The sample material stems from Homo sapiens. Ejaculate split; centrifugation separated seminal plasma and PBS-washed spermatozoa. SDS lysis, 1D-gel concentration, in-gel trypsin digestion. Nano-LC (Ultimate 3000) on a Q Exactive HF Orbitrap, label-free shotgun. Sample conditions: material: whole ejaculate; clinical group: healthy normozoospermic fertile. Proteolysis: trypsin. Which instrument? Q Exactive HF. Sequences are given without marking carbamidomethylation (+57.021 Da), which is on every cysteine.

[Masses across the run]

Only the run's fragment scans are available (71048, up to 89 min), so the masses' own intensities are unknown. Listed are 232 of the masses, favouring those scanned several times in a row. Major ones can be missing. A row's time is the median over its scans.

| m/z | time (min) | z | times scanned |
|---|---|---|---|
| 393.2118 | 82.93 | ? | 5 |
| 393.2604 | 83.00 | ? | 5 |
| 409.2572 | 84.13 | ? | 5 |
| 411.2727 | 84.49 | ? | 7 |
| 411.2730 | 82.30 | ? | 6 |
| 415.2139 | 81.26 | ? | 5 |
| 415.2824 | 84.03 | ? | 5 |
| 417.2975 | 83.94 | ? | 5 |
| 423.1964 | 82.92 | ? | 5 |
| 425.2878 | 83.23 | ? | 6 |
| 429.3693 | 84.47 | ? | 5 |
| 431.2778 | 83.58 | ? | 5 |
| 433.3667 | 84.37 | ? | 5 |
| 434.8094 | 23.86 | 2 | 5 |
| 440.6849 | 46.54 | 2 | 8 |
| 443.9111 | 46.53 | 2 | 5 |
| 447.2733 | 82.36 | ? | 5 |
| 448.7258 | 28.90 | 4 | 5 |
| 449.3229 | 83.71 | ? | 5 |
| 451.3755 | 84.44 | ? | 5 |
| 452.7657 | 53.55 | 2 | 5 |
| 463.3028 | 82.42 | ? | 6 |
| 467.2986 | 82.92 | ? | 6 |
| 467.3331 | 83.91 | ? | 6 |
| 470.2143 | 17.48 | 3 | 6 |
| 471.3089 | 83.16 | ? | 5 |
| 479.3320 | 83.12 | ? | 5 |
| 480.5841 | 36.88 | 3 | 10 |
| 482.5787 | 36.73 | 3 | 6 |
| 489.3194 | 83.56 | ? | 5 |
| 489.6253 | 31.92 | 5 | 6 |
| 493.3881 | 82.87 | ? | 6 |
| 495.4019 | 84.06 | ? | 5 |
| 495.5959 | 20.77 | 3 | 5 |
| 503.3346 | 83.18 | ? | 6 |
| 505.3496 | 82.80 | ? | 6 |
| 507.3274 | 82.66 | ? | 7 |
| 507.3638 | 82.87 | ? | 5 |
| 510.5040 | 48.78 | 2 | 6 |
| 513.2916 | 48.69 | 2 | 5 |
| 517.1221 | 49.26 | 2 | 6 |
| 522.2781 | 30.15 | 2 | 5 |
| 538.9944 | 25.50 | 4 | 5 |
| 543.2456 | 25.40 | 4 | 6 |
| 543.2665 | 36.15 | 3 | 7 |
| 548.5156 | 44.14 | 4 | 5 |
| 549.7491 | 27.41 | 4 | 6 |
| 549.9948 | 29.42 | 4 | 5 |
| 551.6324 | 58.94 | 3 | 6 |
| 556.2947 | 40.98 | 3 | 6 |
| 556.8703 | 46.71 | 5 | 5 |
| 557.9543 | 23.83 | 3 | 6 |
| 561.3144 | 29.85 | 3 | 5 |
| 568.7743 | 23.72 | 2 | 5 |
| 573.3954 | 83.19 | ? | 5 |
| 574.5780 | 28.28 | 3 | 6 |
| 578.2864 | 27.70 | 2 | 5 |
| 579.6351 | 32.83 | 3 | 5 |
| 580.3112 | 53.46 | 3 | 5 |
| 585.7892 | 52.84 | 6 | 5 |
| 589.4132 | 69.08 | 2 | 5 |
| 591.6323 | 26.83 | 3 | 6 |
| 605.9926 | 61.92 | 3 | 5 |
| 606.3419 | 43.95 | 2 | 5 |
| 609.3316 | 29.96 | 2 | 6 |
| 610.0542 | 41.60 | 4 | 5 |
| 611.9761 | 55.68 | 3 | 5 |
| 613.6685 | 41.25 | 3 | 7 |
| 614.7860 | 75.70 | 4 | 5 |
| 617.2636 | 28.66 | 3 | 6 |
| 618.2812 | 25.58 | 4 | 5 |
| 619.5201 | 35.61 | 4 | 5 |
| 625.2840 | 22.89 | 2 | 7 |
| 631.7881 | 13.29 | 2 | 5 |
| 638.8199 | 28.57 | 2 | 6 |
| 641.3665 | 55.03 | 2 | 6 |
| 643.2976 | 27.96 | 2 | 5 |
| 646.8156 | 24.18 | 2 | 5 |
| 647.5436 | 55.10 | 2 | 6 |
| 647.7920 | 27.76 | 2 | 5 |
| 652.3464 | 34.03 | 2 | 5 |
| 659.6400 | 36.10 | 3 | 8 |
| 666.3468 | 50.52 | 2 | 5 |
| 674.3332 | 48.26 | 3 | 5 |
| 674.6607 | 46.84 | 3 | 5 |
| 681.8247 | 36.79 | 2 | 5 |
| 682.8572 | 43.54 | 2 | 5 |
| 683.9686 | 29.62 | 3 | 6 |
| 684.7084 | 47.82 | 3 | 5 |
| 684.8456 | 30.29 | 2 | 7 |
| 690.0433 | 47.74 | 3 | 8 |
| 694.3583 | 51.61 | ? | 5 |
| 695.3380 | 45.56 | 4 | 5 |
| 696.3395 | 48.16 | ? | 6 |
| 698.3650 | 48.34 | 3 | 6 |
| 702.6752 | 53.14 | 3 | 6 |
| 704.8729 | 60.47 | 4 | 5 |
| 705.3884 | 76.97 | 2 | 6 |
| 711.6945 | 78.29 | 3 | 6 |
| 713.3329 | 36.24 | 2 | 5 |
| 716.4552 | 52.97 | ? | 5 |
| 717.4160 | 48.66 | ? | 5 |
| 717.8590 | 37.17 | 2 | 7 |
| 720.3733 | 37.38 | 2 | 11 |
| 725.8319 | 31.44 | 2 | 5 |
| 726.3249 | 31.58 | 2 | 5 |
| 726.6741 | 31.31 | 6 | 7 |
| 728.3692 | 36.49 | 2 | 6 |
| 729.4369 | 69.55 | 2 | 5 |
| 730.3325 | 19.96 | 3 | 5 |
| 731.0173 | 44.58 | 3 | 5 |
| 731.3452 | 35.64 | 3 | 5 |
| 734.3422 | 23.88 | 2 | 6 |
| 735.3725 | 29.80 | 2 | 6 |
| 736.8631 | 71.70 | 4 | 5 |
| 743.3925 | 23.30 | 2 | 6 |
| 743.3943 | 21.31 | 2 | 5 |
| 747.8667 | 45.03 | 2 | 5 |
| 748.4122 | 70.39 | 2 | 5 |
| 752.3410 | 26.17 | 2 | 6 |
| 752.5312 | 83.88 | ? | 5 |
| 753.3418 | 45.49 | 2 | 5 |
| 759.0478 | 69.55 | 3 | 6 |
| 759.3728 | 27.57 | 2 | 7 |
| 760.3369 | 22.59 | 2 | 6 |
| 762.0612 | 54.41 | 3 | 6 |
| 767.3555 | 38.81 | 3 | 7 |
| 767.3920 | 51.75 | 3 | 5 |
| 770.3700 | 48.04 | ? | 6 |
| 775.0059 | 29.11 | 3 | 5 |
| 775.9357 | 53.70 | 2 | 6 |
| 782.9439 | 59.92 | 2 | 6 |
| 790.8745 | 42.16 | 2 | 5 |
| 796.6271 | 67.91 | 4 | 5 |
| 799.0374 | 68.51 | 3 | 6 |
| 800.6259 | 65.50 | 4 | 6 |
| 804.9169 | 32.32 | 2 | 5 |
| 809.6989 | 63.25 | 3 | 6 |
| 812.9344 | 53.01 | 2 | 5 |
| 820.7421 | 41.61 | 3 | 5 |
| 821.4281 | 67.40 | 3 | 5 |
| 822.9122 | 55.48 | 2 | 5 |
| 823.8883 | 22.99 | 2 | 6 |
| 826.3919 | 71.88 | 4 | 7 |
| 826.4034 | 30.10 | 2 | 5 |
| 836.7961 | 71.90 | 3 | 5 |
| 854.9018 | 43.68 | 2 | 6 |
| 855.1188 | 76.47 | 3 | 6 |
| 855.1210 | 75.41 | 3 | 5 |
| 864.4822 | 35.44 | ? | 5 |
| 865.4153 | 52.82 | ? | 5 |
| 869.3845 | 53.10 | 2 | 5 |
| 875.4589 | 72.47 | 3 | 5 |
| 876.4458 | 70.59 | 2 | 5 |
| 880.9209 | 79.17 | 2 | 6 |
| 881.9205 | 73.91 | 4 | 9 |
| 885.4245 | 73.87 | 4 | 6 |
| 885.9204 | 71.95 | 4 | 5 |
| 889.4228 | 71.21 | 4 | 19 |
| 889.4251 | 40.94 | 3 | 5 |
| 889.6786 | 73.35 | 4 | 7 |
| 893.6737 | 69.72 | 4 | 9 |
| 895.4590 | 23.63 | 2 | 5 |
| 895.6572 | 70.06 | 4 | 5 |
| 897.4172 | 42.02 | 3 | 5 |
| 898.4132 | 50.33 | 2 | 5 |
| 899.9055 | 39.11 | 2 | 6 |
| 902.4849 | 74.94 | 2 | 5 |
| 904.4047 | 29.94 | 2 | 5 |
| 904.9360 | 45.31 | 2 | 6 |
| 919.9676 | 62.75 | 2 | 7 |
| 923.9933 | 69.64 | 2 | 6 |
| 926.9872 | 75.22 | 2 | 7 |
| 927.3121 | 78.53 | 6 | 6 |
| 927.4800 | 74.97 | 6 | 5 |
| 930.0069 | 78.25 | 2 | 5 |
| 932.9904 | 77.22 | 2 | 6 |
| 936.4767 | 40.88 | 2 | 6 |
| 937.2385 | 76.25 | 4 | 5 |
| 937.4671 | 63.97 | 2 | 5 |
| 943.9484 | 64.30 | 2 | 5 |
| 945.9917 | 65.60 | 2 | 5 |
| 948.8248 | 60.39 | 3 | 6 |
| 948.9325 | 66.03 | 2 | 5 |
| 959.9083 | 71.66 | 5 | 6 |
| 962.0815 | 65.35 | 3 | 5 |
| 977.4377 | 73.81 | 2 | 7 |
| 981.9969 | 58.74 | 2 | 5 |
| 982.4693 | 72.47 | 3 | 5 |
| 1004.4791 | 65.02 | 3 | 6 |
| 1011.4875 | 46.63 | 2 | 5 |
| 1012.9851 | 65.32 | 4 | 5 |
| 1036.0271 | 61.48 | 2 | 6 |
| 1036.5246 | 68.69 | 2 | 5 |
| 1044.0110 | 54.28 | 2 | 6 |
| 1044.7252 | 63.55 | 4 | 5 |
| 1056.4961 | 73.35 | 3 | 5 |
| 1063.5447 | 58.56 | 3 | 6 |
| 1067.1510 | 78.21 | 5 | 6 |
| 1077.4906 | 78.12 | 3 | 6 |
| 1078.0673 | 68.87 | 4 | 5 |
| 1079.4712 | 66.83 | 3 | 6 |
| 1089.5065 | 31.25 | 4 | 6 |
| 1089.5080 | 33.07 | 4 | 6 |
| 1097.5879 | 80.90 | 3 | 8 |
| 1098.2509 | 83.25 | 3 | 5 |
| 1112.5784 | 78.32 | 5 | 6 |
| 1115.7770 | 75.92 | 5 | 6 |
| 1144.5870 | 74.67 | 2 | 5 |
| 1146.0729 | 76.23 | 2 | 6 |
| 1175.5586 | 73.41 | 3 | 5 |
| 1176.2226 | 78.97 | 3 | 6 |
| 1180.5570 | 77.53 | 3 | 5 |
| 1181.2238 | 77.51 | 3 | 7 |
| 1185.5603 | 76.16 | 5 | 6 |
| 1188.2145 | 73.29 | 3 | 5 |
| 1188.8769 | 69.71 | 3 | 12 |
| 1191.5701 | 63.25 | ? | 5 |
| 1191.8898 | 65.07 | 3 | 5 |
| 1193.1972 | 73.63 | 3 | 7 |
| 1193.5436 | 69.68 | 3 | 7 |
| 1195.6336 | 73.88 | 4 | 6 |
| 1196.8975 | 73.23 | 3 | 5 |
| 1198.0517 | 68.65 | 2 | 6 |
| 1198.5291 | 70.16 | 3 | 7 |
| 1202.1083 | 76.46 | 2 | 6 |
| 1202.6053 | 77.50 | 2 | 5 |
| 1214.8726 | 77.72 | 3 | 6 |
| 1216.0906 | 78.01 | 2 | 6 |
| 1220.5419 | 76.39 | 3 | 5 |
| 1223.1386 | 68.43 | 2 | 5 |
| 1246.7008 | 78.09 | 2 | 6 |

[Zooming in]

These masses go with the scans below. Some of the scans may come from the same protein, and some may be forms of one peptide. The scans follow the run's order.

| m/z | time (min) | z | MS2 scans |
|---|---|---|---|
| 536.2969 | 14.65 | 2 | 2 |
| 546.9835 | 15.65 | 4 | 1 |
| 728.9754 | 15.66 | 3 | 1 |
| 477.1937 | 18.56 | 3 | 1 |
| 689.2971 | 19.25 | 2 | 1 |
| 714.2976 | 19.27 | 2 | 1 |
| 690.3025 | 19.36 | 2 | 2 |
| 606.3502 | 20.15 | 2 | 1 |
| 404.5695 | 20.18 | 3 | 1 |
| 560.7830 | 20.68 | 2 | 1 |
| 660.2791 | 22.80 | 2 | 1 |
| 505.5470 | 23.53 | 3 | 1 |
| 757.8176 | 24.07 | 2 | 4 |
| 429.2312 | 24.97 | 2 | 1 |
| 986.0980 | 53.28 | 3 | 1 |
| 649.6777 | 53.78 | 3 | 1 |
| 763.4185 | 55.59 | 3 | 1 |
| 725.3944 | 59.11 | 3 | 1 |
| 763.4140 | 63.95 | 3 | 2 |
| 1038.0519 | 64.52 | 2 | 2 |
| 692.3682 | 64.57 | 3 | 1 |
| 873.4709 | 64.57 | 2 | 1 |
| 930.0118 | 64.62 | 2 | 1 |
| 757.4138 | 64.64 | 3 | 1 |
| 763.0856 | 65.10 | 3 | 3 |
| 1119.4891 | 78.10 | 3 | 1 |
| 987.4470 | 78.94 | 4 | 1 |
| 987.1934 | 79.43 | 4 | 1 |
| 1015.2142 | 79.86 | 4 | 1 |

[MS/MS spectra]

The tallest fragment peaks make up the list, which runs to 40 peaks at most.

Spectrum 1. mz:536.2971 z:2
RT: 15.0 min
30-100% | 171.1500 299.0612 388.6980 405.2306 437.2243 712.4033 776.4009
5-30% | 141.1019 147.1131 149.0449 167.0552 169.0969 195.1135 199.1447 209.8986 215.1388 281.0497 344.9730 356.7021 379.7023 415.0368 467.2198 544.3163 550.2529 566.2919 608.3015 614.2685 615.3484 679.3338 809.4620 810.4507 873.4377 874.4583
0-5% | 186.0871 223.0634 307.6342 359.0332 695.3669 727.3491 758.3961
Annotated peaks: y1 = 147.1131, y5 = 608.3015, y6 = 679.3338, y7 = 776.4009, y7^2 = 388.6980, y8 = 873.4377, y8^2 = 437.2243, b2 = 199.1447, y7-H2O = 758.3961, y7-CH4SO^2 = 356.7021, y7-H2O^2 = 379.7023, a2 = 171.1500, internal-PA-CO = 141.1019, internal-PA = 169.0969, internal-PPASN = 467.2198
Candidate: VVPPASNM(+15.99)LK (confidence 99%)
Source protein: Cysteine-rich secretory protein 1 (CRISP1, P54107)

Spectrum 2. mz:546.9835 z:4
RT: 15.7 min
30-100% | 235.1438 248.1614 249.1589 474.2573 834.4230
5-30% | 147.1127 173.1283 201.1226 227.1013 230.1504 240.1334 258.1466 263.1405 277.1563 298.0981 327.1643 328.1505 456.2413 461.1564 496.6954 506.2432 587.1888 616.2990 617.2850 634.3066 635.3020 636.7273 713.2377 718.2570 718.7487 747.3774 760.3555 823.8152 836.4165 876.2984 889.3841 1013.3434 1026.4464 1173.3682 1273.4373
Annotated peaks: y1 = 147.1127, y2 = 248.1614, y4 = 474.2573, y7 = 760.3555, y8 = 889.3841, y9 = 1026.4464, y13^2 = 823.8152, b2 = 277.1563, y2-H2O = 230.1504, y4-H2O = 456.2413, a2 = 249.1589, internal-PE = 227.1013, internal-YV-CO = 235.1438, internal-YV = 263.1405, internal-CH = 298.0981, internal-PET = 328.1505
Candidate: YLYVCHYCHEGNDPETK (confidence 99%)
Source protein: Cysteine-rich secretory protein 1 (CRISP1, P54107)
Likely co-fragmented peptide: GSISIQTEEK (2+), giving b3 = 258.1466, y4 = 506.2432, y5 = 634.3066, y7 = 834.4230

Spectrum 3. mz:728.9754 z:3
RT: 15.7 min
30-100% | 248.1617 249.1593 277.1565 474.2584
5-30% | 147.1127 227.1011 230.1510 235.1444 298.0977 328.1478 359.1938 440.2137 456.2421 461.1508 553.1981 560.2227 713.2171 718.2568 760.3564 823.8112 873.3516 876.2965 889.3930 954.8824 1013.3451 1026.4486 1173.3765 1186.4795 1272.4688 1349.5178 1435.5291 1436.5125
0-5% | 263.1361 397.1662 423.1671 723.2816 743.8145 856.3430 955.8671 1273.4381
The same neutral mass as scan 2, at another charge and at about the same time. Recurring here: scan 2's b2, y1, y2, y4, y7, y8, y9 and y13^2.
Annotated peaks: y1 = 147.1127, y2 = 248.1617, y4 = 474.2584, y7 = 760.3564, y8 = 889.3930, y9 = 1026.4486, y10 = 1186.4795, y11 = 1349.5178, y12^2 = 743.8145, y13^2 = 823.8112, y14^2 = 873.3516, y15^2 = 954.8824, b2 = 277.1565, b3 = 440.2137, b13^2 = 856.3430, y2-H2O = 230.1510, y3-H2O = 359.1938, y4-H2O = 456.2421, a2 = 249.1593, internal-PE = 227.1011, internal-CH = 298.0977, internal-PET = 328.1478, internal-VCH = 397.1662, internal-YVC = 423.1671
Candidate: YLYVCHYCHEGNDPETK (confidence 99%)
Source protein: Cysteine-rich secretory protein 1 (CRISP1, P54107)

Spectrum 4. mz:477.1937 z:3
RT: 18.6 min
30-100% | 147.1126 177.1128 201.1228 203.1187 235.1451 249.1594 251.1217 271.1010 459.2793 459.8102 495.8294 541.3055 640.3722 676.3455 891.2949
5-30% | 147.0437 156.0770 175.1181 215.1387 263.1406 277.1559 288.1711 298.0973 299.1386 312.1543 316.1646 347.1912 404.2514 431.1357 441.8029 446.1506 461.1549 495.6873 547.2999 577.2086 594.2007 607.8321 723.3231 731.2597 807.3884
Annotated peaks: y2 = 271.1010, y3 = 431.1357, y4 = 594.2007, y5 = 731.2597, y6 = 891.2949, y6^2 = 446.1506, y7^2 = 495.6873, y8^2 = 577.2086, b2 = 277.1559, a2 = 249.1594
Candidate: YLYVCHYCHD (confidence 99%)
Source protein: a variant or close relative of Cysteine-rich secretory protein 1 (CRISP1, P54107)

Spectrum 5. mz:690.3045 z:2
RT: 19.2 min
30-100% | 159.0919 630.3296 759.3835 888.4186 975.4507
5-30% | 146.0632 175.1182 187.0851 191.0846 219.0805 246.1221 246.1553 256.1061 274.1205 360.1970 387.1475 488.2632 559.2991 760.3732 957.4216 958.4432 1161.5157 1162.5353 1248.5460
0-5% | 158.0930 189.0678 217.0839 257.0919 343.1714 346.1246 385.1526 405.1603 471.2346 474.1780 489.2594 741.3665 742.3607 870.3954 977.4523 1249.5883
Annotated peaks: y1 = 175.1182, y2 = 246.1553, y3 = 360.1970, y4 = 488.2632, y5 = 559.2991, y6 = 630.3296, y7 = 759.3835, y8 = 888.4186, y9 = 975.4507, y10 = 1161.5157, y11 = 1248.5460, b2 = 219.0805, b3 = 405.1603, y1-NH3 = 158.0930, y3-NH3 = 343.1714, y4-NH3 = 471.2346, y7-H2O = 741.3665, y7-NH3 = 742.3607, y8-H2O = 870.3954, y9-H2O = 957.4216, b3-H2O = 387.1475, b4-H2O = 474.1780, a2 = 191.0846, internal-SE = 217.0839, internal-SW-CO = 246.1221, internal-SW-H2O = 256.1061, internal-SW = 274.1205, internal-SEE = 346.1246, imm. W = 159.0919
Candidate: MSWSEEAAQNAR (confidence 99%)
Source protein: Cysteine-rich secretory protein 1 (CRISP1, P54107)

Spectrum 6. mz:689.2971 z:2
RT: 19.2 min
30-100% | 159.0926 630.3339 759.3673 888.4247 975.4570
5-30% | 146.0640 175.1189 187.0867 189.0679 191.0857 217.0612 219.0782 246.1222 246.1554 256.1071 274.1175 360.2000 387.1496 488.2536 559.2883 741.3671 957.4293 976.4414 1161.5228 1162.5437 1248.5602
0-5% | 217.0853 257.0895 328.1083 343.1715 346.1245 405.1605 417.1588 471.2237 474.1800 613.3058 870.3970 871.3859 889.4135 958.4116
Compared with scan 5, the neutral mass is about 2.01 Da lighter. Shared peaks include scan 5's y3, y4, y5, y6, y7, y8, y9 and y10. Moved by the same mass: that scan's b2 to 217.0612.
Annotated peaks: y1 = 175.1189, y2 = 246.1554, y3 = 360.2000, y4 = 488.2536, y5 = 559.2883, y6 = 630.3339, y7 = 759.3673, y8 = 888.4247, y9 = 975.4570, y10 = 1161.5228, b2 = 217.0612, y3-NH3 = 343.1715, y4-NH3 = 471.2237, y6-NH3 = 613.3058, y7-H2O = 741.3671, y8-H2O = 870.3970, y8-NH3 = 871.3859, y9-H2O = 957.4293, y9-NH3 = 958.4116, a2 = 189.0679, internal-WS-CO = 246.1222, internal-S(-18.01)W = 256.1071, internal-WS = 274.1175, internal-SEE = 346.1245, internal-SEEA = 417.1588, imm. W = 159.0926
Candidate: M(+15.99)S(-18.01)WSEEAAQNAR (confidence 90%)
Source protein: Cysteine-rich secretory protein 1 (CRISP1, P54107)

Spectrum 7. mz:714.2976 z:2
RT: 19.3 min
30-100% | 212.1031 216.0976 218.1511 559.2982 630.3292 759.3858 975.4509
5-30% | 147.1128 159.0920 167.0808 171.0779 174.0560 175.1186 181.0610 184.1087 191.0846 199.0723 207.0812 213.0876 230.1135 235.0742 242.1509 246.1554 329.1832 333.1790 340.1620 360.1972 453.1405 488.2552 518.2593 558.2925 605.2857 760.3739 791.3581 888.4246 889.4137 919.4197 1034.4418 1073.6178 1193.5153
Relative to scan 5, the neutral mass is about 47.99 Da heavier. Recurring here: scan 5's y1, y2, y3, y4, y5, y6, y8 and y9. Moved by the same mass: that scan's b3 to 453.1405.
Annotated peaks: y1 = 175.1186, y2 = 246.1554, y3 = 360.1972, y4 = 488.2552, y5 = 559.2982, y6 = 630.3292, y8 = 888.4246, y9 = 975.4509, y10 = 1193.5153, b2 = 235.0742, b3 = 453.1405, b2-CH4SO = 171.0779, a2 = 207.0812, imm. W = 159.0920
Candidate: M(+15.99)SW(+31.99)SEEAAQNAR (confidence 90%)
Source protein: Cysteine-rich secretory protein 1 (CRISP1, P54107)

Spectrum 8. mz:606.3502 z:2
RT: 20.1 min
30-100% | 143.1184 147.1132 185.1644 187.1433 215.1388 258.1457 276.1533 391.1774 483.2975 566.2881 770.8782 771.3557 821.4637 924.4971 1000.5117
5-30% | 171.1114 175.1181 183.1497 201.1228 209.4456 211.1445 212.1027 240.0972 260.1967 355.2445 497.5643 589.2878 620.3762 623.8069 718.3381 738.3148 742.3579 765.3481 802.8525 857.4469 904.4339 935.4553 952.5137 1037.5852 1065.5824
Annotated peaks: y1 = 147.1132, y2 = 260.1967, y8 = 857.4469, b3 = 355.2445, b6 = 620.3762, b8 = 821.4637, b9 = 952.5137, b10 = 1065.5824, y10-H2O = 1037.5852
Candidate: RVVPPASNMLK (confidence 98%)
Source protein: Cysteine-rich secretory protein 1 (CRISP1, P54107)

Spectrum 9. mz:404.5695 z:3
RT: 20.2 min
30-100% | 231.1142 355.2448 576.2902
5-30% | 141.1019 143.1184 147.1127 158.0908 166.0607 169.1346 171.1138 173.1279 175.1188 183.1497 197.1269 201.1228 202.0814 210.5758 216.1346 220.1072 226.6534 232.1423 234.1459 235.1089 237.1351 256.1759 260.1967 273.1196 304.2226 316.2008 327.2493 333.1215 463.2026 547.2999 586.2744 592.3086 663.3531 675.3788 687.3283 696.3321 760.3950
Same neutral mass as scan 8, in a different charge state and at about the same time. The peaks in common include that scan's b3, y1 and y2.
Annotated peaks: y1 = 147.1127, y2 = 260.1967, y5 = 592.3086, y6 = 663.3531, y7 = 760.3950, b2 = 256.1759, b3 = 355.2448, b4^2 = 226.6534, a3 = 327.2493, internal-ASN = 273.1196, internal-SNM = 333.1215
Candidate: RVVPPASNMLK (confidence 99%)
Source protein: Cysteine-rich secretory protein 1 (CRISP1, P54107)

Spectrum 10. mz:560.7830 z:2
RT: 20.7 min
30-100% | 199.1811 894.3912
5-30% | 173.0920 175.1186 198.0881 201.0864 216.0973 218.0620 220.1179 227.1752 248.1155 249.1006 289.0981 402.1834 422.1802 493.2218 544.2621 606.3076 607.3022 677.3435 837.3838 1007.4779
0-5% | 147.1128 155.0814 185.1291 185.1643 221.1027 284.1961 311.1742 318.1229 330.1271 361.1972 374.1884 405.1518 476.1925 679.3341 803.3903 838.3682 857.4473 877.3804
Annotated peaks: y1 = 175.1186, y3 = 422.1802, y4 = 493.2218, y5 = 606.3076, y6 = 677.3435, y7 = 837.3838, y8 = 894.3912, y9 = 1007.4779, b2 = 227.1752, b3 = 284.1961, y2-NH3 = 318.1229, y3-NH3 = 405.1518, y4-NH3 = 476.1925, y8-NH3 = 877.3804, a2 = 199.1811, internal-AI = 185.1291, internal-GCA = 289.0981, internal-IGCA = 402.1834
Candidate: LIGCAIASCR (confidence 99%)
Source protein: Cysteine-rich secretory protein 1 (CRISP1, P54107)

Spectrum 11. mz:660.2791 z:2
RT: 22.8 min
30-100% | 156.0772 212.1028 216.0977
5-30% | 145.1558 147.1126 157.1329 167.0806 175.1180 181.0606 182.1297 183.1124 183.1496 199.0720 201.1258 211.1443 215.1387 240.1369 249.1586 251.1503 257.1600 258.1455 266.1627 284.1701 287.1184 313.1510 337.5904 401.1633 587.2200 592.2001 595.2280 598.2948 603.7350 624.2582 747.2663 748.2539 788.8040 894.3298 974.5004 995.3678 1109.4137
Annotated peaks: y1 = 156.0772, y2 = 287.1184, y3 = 401.1633, y5 = 587.2200, y6 = 747.2663, y7 = 894.3298, y8 = 995.3678, y9 = 1109.4137, y10^2 = 603.7350, b2 = 211.1443, y10-NH3^2 = 595.2280, a2 = 183.1496, internal-PNT = 313.1510
Candidate: LPNTFCGENMH (confidence 99%)
Source protein: Cysteine-rich secretory protein 1 (CRISP1, P54107)

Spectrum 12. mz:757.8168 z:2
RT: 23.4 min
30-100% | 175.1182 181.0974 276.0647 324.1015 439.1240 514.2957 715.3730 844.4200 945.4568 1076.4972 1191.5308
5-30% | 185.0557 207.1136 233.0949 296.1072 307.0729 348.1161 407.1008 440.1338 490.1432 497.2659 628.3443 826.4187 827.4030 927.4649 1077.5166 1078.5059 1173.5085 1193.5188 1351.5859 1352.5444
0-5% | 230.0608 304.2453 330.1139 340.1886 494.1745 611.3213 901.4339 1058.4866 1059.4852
Annotated peaks: y1 = 175.1182, y4 = 514.2957, y5 = 628.3443, y6 = 715.3730, y7 = 844.4200, y8 = 945.4568, y9 = 1076.4972, y10 = 1191.5308, y11 = 1351.5859, b2 = 324.1015, b3 = 439.1240, y4-NH3 = 497.2659, y5-NH3 = 611.3213, y7-H2O = 826.4187, y7-NH3 = 827.4030, y8-H2O = 927.4649, y9-H2O = 1058.4866, y9-NH3 = 1059.4852, y10-H2O = 1173.5085, a2 = 296.1072, internal-MT = 233.0949, internal-CD = 276.0647, internal-PLE = 340.1886
Candidate: YCDMTESNPLER (confidence 99%)
Source protein: Cysteine-rich secretory protein 1 (CRISP1, P54107)

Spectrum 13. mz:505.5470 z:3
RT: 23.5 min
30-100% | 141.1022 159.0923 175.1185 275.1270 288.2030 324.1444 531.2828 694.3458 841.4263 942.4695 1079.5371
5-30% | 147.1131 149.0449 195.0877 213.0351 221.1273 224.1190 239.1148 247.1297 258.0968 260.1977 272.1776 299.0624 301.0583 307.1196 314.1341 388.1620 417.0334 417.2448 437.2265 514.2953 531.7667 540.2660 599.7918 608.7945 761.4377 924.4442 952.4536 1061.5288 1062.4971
Annotated peaks: y1 = 175.1185, y3 = 417.2448, y4 = 514.2953
Candidate: YCDMTESNPLER (confidence 90%)
Source protein: Cysteine-rich secretory protein 1 (CRISP1, P54107)

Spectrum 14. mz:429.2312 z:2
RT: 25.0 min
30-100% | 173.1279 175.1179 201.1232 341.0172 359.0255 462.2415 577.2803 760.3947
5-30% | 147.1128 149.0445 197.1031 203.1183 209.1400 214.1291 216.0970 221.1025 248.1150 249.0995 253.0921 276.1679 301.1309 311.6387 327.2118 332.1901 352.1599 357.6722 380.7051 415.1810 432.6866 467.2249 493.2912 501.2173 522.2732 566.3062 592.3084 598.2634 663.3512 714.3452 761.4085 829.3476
Compared with scan 8, this peptide measures about 354.24 Da lighter. Recurring here: that scan's y1. Shifted by that mass: that scan's b8 to 467.2249 (b5 here), b9 to 598.2634 (b6 here).
Annotated peaks: y1 = 147.1128, y5 = 592.3084, y6 = 663.3512, y7 = 760.3947, y7^2 = 380.7051, b5 = 467.2249, b6 = 598.2634
Candidate: PPASNMLK (confidence 99%)
Source protein: Cysteine-rich secretory protein 1 (CRISP1, P54107) (or a close relative)

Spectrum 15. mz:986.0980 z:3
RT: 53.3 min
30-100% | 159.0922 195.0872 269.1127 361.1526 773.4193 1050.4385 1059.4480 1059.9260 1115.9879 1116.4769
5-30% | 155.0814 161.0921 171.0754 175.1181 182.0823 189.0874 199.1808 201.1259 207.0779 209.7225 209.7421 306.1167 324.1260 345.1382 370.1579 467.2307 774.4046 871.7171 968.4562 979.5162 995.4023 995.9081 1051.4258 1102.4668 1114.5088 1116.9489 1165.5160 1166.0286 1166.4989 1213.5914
Annotated peaks: y1 = 182.0823, y2 = 269.1127, y3 = 370.1579, b2 = 195.0872, b3 = 324.1260, b17^2 = 995.4023, b18^2 = 1059.4480, b19^2 = 1115.9879, b20^2 = 1165.5160, y10-H2O = 1213.5914, y19-NH3^2 = 1114.5088, b3-H2O = 306.1167, b18-H2O^2 = 1050.4385, internal-TS-CO = 161.0921, internal-TS-H2O = 171.0754, internal-TS = 189.0874, imm. W = 159.0922, b17^2 13C = 995.9081
Candidate: HGEWTTTDDDITTDHYTQIVWATSY (confidence 90%)
Source protein: Cysteine-rich secretory protein 1 (CRISP1, P54107)

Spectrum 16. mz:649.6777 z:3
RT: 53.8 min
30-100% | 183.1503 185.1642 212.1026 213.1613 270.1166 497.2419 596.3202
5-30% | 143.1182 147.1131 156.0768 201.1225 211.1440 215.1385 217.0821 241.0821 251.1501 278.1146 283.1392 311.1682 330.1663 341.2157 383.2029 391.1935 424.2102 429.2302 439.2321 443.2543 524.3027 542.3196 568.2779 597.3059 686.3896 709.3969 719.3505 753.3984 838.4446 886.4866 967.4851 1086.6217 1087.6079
Annotated peaks: y2 = 270.1166, y3 = 383.2029, y4 = 497.2419, y5 = 596.3202, y6 = 709.3969, y7 = 838.4446, y8 = 967.4851, b2 = 213.1613, b4 = 429.2302, b5 = 542.3196, b5-H2O = 524.3027, a2 = 185.1642, internal-LP-CO = 183.1503, internal-VT = 201.1225, internal-LP = 211.1440, internal-PN = 212.1026, internal-TD = 217.0821, internal-IH = 251.1501, internal-TDL = 330.1663, internal-PNVQ = 439.2321
Candidate: LVTDLPNVQEEIVNIHN (confidence 99%)
Source protein: Cysteine-rich secretory protein 1 (CRISP1, P54107)

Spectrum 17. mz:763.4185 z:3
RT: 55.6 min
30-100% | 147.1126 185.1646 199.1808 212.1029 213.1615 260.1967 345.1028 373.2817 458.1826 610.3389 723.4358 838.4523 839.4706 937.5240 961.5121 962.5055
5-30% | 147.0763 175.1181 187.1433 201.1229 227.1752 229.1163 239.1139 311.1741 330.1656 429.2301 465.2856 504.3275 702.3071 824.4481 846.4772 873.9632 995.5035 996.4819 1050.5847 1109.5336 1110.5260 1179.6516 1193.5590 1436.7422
Against scan 16, this peptide measures about 341.22 Da heavier. Recurring here: that scan's b2 and b4. Shifted by that mass: that scan's y4 to 838.4523 (y7 here), y5 to 937.5240 (y8 here), y7 to 1179.6516 (y10 here).
Annotated peaks: y1 = 175.1181, y5 = 610.3389, y6 = 723.4358, y7 = 838.4523, y8 = 937.5240, y9 = 1050.5847, y10 = 1179.6516, y12 = 1436.7422, y15^2 = 873.9632, b2 = 213.1615, b4 = 429.2301, a2 = 185.1646, internal-TDL = 330.1656
Candidate: LVTDLPNVQEEIVN(+0.98)IHNALR (confidence 98%)
Source protein: Cysteine-rich secretory protein 1 (CRISP1, P54107)

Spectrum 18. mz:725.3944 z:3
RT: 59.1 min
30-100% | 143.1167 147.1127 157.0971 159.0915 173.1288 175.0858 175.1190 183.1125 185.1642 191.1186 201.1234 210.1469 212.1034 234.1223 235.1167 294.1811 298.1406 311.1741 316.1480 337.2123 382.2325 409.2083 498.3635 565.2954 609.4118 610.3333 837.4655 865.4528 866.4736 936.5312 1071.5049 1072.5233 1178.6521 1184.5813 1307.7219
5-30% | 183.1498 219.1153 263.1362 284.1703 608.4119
Compared with scan 17, the neutral mass is about 114.07 Da lighter. Recurring here: scan 17's y1 and y5. Shifted by that mass: that scan's y9 to 936.5312 (y8 here).
Annotated peaks: y1 = 175.1190, y5 = 610.3333, y7 = 837.4655, y8 = 936.5312, y10 = 1178.6521, y11 = 1307.7219, b2 = 201.1234, b3 = 316.1480, b2-H2O = 183.1125, b3-H2O = 298.1406, a2 = 173.1288
Candidate: VTDLPNVQEEIVNIHNALR (confidence 90%)
Source protein: Cysteine-rich secretory protein 1 (CRISP1, P54107)

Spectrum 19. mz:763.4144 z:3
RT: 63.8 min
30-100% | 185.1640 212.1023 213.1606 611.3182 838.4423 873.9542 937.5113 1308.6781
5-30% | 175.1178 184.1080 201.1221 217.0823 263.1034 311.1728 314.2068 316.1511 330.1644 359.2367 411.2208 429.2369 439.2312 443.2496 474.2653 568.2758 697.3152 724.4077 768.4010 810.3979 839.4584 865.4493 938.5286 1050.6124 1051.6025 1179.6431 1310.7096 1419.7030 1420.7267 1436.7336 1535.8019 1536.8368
The same precursor as scan 17, but 8 min later. A modification may sit on another residue here, which would move the fragments between the two sites. The peaks in common include that scan's b2, b4, y1, y7, y8, y10, y12 and y15^2.
Annotated peaks: y1 = 175.1178, y3 = 359.2367, y4 = 474.2653, y5 = 611.3182, y6 = 724.4077, y7 = 838.4423, y8 = 937.5113, y9 = 1050.6124, y10 = 1179.6431, y11 = 1308.6781, y12 = 1436.7336, y13 = 1535.8019, y13^2 = 768.4010, y15^2 = 873.9542, b2 = 213.1606, b3 = 314.2068, b4 = 429.2369, y12-NH3 = 1419.7030, y15-NH3^2 = 865.4493, b4-H2O = 411.2208, a2 = 185.1640, internal-PN-CO = 184.1080, internal-VT = 201.1221, internal-PN = 212.1023, internal-TD = 217.0823, internal-TDL = 330.1644, internal-PNVQEE = 697.3152
Candidate: LVTDLPNVQEEIVNIHN(+0.98)ALR (confidence 99%)
Source protein: Cysteine-rich secretory protein 1 (CRISP1, P54107)

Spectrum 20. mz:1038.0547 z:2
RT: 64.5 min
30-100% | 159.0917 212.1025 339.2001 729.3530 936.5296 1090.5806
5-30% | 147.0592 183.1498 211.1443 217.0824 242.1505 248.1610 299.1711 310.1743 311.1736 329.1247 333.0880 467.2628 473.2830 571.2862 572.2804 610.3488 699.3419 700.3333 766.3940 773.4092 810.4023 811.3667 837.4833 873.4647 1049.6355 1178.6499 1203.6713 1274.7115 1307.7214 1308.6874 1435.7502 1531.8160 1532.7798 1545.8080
Compared with scan 18, the neutral mass is about 99.07 Da lighter. Recurring here: that scan's y7, y8, y10 and y11. Moved by the same mass: that scan's b3 to 217.0824 (b2 here).
Annotated peaks: y4 = 473.2830, y5 = 610.3488, y7 = 837.4833, y8 = 936.5296, y9 = 1049.6355, y10 = 1178.6499, y11 = 1307.7214, y12 = 1435.7502, y15^2 = 873.4647, b2 = 217.0824, internal-NAL = 299.1711, internal-PNV = 311.1736
Candidate: TDLPNVQEEIVNIHNALR (confidence 99%)
Source protein: Cysteine-rich secretory protein 1 (CRISP1, P54107)

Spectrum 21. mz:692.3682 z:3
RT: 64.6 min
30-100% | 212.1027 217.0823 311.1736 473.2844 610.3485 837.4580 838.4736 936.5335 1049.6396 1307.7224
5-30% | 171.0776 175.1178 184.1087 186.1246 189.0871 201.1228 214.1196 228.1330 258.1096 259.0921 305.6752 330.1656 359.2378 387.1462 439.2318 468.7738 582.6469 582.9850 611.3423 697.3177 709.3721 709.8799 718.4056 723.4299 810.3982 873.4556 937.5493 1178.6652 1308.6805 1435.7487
The same neutral mass as scan 20, at another charge and at about the same time. Recurring here: scan 20's y4, y5, y8, y9, y10, y11, y12 and y15^2.
Annotated peaks: y1 = 175.1178, y3 = 359.2378, y4 = 473.2844, y5 = 610.3485, y5^2 = 305.6752, y6 = 723.4299, y7 = 837.4580, y8 = 936.5335, y8^2 = 468.7738, y9 = 1049.6396, y10 = 1178.6652, y11 = 1307.7224, y12 = 1435.7487, y15^2 = 873.4556, y15^3 = 582.6469, b2 = 217.0823, b3 = 330.1656, y12-H2O^2 = 709.3721, y12-NH3^2 = 709.8799, a2 = 189.0871, internal-PN-CO = 184.1087, internal-NV-CO = 186.1246, internal-PN = 212.1027, internal-NV = 214.1196, internal-VQ = 228.1330, internal-QE = 258.1096, internal-EE = 259.0921, internal-PNV = 311.1736, internal-PNVQ = 439.2318, internal-PNVQEE = 697.3177, y15^3 13C = 582.9850
Candidate: TDLPNVQEEIVNIHNALR (confidence 99%)
Source protein: Cysteine-rich secretory protein 1 (CRISP1, P54107)

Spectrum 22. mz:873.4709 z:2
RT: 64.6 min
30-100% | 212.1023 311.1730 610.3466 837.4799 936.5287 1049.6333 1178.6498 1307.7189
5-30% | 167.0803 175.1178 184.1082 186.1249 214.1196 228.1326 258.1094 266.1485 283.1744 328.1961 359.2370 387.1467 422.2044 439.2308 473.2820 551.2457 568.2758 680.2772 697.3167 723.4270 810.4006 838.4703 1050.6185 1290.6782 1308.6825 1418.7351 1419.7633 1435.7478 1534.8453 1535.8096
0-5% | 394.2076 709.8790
Relative to scan 21, this peptide measures about 329.16 Da lighter. Shared peaks include scan 21's y4, y5, y6, y8, y9, y10, y11 and y12.
Annotated peaks: y1 = 175.1178, y3 = 359.2370, y4 = 473.2820, y5 = 610.3466, y6 = 723.4270, y7 = 837.4799, y8 = 936.5287, y9 = 1049.6333, y10 = 1178.6498, y11 = 1307.7189, y12 = 1435.7478, y13 = 1534.8453, b2 = 212.1023, b3 = 311.1730, b4 = 439.2308, b5 = 568.2758, b6 = 697.3167, b7 = 810.4006, y11-NH3 = 1290.6782, y12-NH3 = 1418.7351, y12-NH3^2 = 709.8790, b4-NH3 = 422.2044, b5-NH3 = 551.2457, b6-NH3 = 680.2772, a2 = 184.1082, a3 = 283.1744, internal-NV-CO = 186.1249, internal-NV = 214.1196, internal-VQ = 228.1326, internal-QE = 258.1094
Candidate: PNVQEEIVNIHNALR (confidence 99%)
Source protein: Cysteine-rich secretory protein 1 (CRISP1, P54107)

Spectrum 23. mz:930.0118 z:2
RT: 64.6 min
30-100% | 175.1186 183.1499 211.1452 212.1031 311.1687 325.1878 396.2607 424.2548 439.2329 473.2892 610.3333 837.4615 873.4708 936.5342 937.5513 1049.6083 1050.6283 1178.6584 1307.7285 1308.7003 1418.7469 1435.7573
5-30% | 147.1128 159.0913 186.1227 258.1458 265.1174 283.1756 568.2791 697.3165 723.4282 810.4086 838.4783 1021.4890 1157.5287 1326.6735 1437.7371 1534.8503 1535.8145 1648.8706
Against scan 22, the neutral mass is about 113.08 Da heavier. Shared peaks include that scan's y5, y6, y7, y8, y10, y11, y12 and y13. Shifted by that mass: scan 22's b2 to 325.1878 (b3 here), b3 to 424.2548 (b4 here), b6 to 810.4086 (b7 here).
Annotated peaks: y1 = 175.1186, y4 = 473.2892, y5 = 610.3333, y6 = 723.4282, y7 = 837.4615, y8 = 936.5342, y9 = 1049.6083, y10 = 1178.6584, y11 = 1307.7285, y12 = 1435.7573, y13 = 1534.8503, y14 = 1648.8706, y15^2 = 873.4708, b2 = 211.1452, b3 = 325.1878, b4 = 424.2548, b7 = 810.4086, y12-NH3 = 1418.7469, a2 = 183.1499, a4 = 396.2607, internal-PN = 212.1031, internal-PNV = 311.1687, internal-PNVQ = 439.2329, internal-PNVQEE = 697.3165
Candidate: LPNVQEEIVNIHNALR (confidence 99%)
Source protein: Cysteine-rich secretory protein 1 (CRISP1, P54107)

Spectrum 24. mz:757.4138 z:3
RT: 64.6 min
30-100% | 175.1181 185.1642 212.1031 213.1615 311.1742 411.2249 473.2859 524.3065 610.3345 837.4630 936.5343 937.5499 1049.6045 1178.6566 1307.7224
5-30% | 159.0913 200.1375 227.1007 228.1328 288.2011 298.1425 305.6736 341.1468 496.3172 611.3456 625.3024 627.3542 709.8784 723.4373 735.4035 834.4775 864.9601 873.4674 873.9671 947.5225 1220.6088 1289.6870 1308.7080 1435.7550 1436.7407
Compared with scan 19, the neutral mass is about 18.00 Da lighter. Shared peaks include scan 19's b2 and y1. Shifted by that mass, divided by the ion's charge: that scan's y15^2 to 864.9601.
Annotated peaks: y1 = 175.1181, y2 = 288.2011, y4 = 473.2859, y5 = 610.3345, y5^2 = 305.6736, y6 = 723.4373, y7 = 837.4630, y8 = 936.5343, y9 = 1049.6045, y10 = 1178.6566, y11 = 1307.7224, y12 = 1435.7550, y15^2 = 864.9601, b2 = 213.1615, y11-H2O = 1289.6870, y12-NH3^2 = 709.8784, b4-H2O = 411.2249, b5-H2O = 524.3065, a2 = 185.1642, internal-VQ-CO = 200.1375, internal-VQ = 228.1328
Candidate: LVTDLPN(-17.03)VQEEIVNIHNALR (confidence 55%) / LVTDLPNVQ(-17.03)EEIVNIHNALR (confidence 15%)
Source protein: Cysteine-rich secretory protein 1 (CRISP1, P54107), if the peptide is right

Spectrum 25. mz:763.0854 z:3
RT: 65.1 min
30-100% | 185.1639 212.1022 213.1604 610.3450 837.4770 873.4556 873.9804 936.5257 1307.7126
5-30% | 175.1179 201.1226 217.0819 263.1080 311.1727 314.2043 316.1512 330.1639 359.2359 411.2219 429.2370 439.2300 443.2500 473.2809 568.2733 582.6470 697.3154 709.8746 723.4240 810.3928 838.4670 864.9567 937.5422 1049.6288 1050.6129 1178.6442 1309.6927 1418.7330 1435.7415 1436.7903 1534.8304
Against scan 19, this peptide measures about 0.99 Da lighter. The peaks in common include scan 19's b2, b3, b4, y1 and y3. Shifted by that mass: scan 19's y4 to 473.2809, y5 to 610.3450, y6 to 723.4240, y8 to 936.5257, y9 to 1049.6288.
Annotated peaks: y1 = 175.1179, y3 = 359.2359, y4 = 473.2809, y5 = 610.3450, y6 = 723.4240, y7 = 837.4770, y8 = 936.5257, y9 = 1049.6288, y10 = 1178.6442, y11 = 1307.7126, y12 = 1435.7415, y13 = 1534.8304, y15^2 = 873.4556, b2 = 213.1604, b3 = 314.2043, b4 = 429.2370, y12-NH3 = 1418.7330, y12-NH3^2 = 709.8746, y15-NH3^2 = 864.9567, b4-H2O = 411.2219, a2 = 185.1639, internal-VT = 201.1226, internal-PN = 212.1022, internal-TD = 217.0819, internal-PNV = 311.1727, internal-VTD = 316.1512, internal-TDL = 330.1639, internal-PNVQ = 439.2300, internal-PNVQE = 568.2733, internal-PNVQEE = 697.3154
Candidate: LVTDLPNVQEEIVNIHNALR (confidence 99%)
Source protein: Cysteine-rich secretory protein 1 (CRISP1, P54107)

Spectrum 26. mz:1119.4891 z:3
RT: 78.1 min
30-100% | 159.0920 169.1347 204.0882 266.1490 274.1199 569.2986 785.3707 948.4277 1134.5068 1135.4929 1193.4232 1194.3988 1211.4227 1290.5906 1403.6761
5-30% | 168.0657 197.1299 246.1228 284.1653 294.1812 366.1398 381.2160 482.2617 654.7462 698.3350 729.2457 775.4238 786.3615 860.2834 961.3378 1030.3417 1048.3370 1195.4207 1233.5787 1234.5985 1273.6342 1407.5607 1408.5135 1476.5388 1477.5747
Annotated peaks: y2 = 294.1812, y3 = 381.2160, y4 = 482.2617, y5 = 569.2986, y6 = 698.3350, y7 = 785.3707, y8 = 948.4277, y9 = 1134.5068, y10 = 1233.5787, y11 = 1290.5906, y12 = 1403.6761, b6 = 729.2457, b7 = 860.2834, b8 = 961.3378, b10 = 1211.4227, b11^2 = 654.7462, b12 = 1407.5607, b9-H2O = 1030.3417, b10-H2O = 1193.4232, b10-NH3 = 1194.3988, b13-NH3 = 1477.5747, internal-PV-CO = 169.1347, internal-PV = 197.1299, internal-SW-CO = 246.1228, internal-SW = 274.1199, imm. W = 159.0920
Candidate: CGENMHMTSYPVSWSSVIGVWYSESTSFK (confidence 99%)
Source protein: Cysteine-rich secretory protein 1 (CRISP1, P54107)

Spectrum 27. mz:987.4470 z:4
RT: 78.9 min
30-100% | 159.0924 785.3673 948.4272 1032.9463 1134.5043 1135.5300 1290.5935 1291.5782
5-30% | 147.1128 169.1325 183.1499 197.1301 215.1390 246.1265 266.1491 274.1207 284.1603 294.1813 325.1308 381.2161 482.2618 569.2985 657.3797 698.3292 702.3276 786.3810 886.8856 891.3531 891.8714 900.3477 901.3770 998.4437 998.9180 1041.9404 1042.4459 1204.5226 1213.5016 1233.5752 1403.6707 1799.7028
Annotated peaks: y1 = 147.1128, y2 = 294.1813, y3 = 381.2161, y4 = 482.2618, y5 = 569.2985, y6 = 698.3292, y7 = 785.3673, y8 = 948.4272, y9 = 1134.5043, y10 = 1233.5752, y11 = 1290.5935, y12 = 1403.6707, b15 = 1799.7028, b15^2 = 900.3477, b18^2 = 1041.9404, y14-H2O^2 = 786.3810, b8-H2O = 901.3770, b15-H2O^2 = 891.3531, b18-H2O^2 = 1032.9463, b21-NH3^2 = 1213.5016, a2 = 183.1499, internal-PVS-H2O = 266.1491, internal-PVS = 284.1603, imm. W = 159.0924, b18^2 13C = 1042.4459
Candidate: LPNTFCGENMHM(+15.99)TSYPVSWSSVIGVWYSESTSFK at M+2 (confidence 45%) / LPNTFCGENM(+15.99)HMTSYPVSWSSVIGVWYSESTSFK at M+2 (confidence 40%)
Source protein: Cysteine-rich secretory protein 1 (CRISP1, P54107)

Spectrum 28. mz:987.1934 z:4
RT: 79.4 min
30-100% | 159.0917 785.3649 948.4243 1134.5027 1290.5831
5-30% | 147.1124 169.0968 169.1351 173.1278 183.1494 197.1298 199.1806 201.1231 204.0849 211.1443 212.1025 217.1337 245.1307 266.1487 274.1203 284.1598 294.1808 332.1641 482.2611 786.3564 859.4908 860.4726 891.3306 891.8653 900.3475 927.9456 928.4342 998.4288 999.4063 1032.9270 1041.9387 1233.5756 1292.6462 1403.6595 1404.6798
Annotated peaks: y1 = 147.1124, y2 = 294.1808, y4 = 482.2611, y7 = 785.3649, y8 = 948.4243, y9 = 1134.5027, y10 = 1233.5756, y11 = 1290.5831, y12 = 1403.6595, b2 = 211.1443, b15^2 = 900.3475, b17^2 = 998.4288, b18^2 = 1041.9387, b15-NH3^2 = 891.8653, b18-H2O^2 = 1032.9270, a2 = 183.1494, internal-PV-CO = 169.1351, internal-PV = 197.1298, internal-PN = 212.1025, internal-PVS-H2O = 266.1487, internal-SW = 274.1203, internal-PVS = 284.1598, imm. W = 159.0917
Candidate: LPNTFCGENMHM(+15.99)TSYPVSWSSVIGVWYSESTSFK at M+1 (confidence 35%) / LPNTFCGENM(+15.99)HMTSYPVSWSSVIGVWYSESTSFK at M+1 (confidence 35%) / LPN(+0.98)TFCGENM(+15.99)HMTSYPVSWSSVIGVWYSESTSFK (confidence 5%) / LPNTFCGEN(+0.98)M(+15.99)HMTSYPVSWSSVIGVWYSESTSFK (confidence 5%)
Source protein: Cysteine-rich secretory protein 1 (CRISP1, P54107)

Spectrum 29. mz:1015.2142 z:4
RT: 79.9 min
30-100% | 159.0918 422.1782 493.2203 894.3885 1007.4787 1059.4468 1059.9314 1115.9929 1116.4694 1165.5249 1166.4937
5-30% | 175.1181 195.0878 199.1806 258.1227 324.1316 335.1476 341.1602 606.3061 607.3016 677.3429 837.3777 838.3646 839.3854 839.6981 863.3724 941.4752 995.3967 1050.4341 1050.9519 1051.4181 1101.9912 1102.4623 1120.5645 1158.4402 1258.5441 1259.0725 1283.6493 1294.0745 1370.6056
Compared with scan 15, the neutral mass is about 1101.56 Da heavier. Shared peaks include that scan's b2, b3, b17^2, b18^2, b19^2 and b20^2.
Annotated peaks: y1 = 175.1181, y2 = 335.1476, y3 = 422.1782, y4 = 493.2203, y5 = 606.3061, y6 = 677.3429, y7 = 837.3777, y8 = 894.3885, y9 = 1007.4787, y10 = 1120.5645, b2 = 195.0878, b3 = 324.1316, b10 = 1158.4402, b17^2 = 995.3967, b18^2 = 1059.4468, b19^2 = 1115.9929, b20^2 = 1165.5249, b21^2 = 1258.5441, b21^3 = 839.3854, b22^2 = 1294.0745, b18-H2O^2 = 1050.4341, internal-WA = 258.1227, imm. W = 159.0918
Candidate: HGEWTTTDDDITTDHYTQIVWATSYLIGCAIASCR (confidence 99%)
Source protein: Cysteine-rich secretory protein 1 (CRISP1, P54107)

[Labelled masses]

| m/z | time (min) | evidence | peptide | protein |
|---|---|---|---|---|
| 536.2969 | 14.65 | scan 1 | VVPPASNM(+15.99)LK | CRISP1 |
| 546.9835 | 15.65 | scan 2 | YLYVCHYCHEGNDPETK | CRISP1 |
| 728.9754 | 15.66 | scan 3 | YLYVCHYCHEGNDPETK | CRISP1 |
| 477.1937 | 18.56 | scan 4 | YLYVCHYCHD | a variant or close relative of CRISP1 |
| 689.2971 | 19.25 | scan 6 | M(+15.99)S(-18.01)WSEEAAQNAR | CRISP1 |
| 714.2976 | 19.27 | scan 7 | M(+15.99)SW(+31.99)SEEAAQNAR | CRISP1 |
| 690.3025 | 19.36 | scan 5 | MSWSEEAAQNAR | CRISP1 |
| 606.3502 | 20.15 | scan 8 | RVVPPASNMLK | CRISP1 |
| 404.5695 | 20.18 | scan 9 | RVVPPASNMLK | CRISP1 |
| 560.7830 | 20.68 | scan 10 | LIGCAIASCR | CRISP1 |
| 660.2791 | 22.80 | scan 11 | LPNTFCGENMH | CRISP1 |
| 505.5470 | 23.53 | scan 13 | YCDMTESNPLER | CRISP1 |
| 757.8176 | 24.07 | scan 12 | YCDMTESNPLER | CRISP1 |
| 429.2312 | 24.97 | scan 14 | PPASNMLK | CRISP1 (or a close relative) |
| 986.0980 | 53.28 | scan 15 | HGEWTTTDDDITTDHYTQIVWATSY | CRISP1 |
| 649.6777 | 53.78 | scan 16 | LVTDLPNVQEEIVNIHN | CRISP1 |
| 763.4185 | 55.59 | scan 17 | LVTDLPNVQEEIVN(+0.98)IHNALR | CRISP1 |
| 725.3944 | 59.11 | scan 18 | VTDLPNVQEEIVNIHNALR | CRISP1 |
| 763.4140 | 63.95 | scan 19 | LVTDLPNVQEEIVNIHN(+0.98)ALR | CRISP1 |
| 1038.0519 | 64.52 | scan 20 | TDLPNVQEEIVNIHNALR | CRISP1 |
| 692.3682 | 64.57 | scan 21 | TDLPNVQEEIVNIHNALR | CRISP1 |
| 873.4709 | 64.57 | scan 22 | PNVQEEIVNIHNALR | CRISP1 |
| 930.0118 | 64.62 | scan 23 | LPNVQEEIVNIHNALR | CRISP1 |
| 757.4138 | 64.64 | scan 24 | LVTDLPN(-17.03)VQEEIVNIHNALR (uncertain) | CRISP1, if the peptide is right |
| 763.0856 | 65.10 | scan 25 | LVTDLPNVQEEIVNIHNALR | CRISP1 |
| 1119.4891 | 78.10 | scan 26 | CGENMHMTSYPVSWSSVIGVWYSESTSFK | CRISP1 |
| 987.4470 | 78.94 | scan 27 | LPNTFCGENMHM(+15.99)TSYPVSWSSVIGVWYSESTSFK at M+2 (site uncertain) | CRISP1 |
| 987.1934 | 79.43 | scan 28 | LPNTFCGENMHM(+15.99)TSYPVSWSSVIGVWYSESTSFK at M+1 (modification uncertain) | CRISP1 |
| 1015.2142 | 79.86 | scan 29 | HGEWTTTDDDITTDHYTQIVWATSYLIGCAIASCR | CRISP1 |

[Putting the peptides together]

- Scans 1, 2, 3, 4, 5, 6, 7, 8, 9, 10, 11, 12, 13, 14, 15, 16, 17, 18, 19, 20, 21, 22, 23, 25, 26, 27, 28 and 29: 19 peptides of Cysteine-rich secretory protein 1 (CRISP1, P54107) or of its close relatives. Scan 24 may belong here too.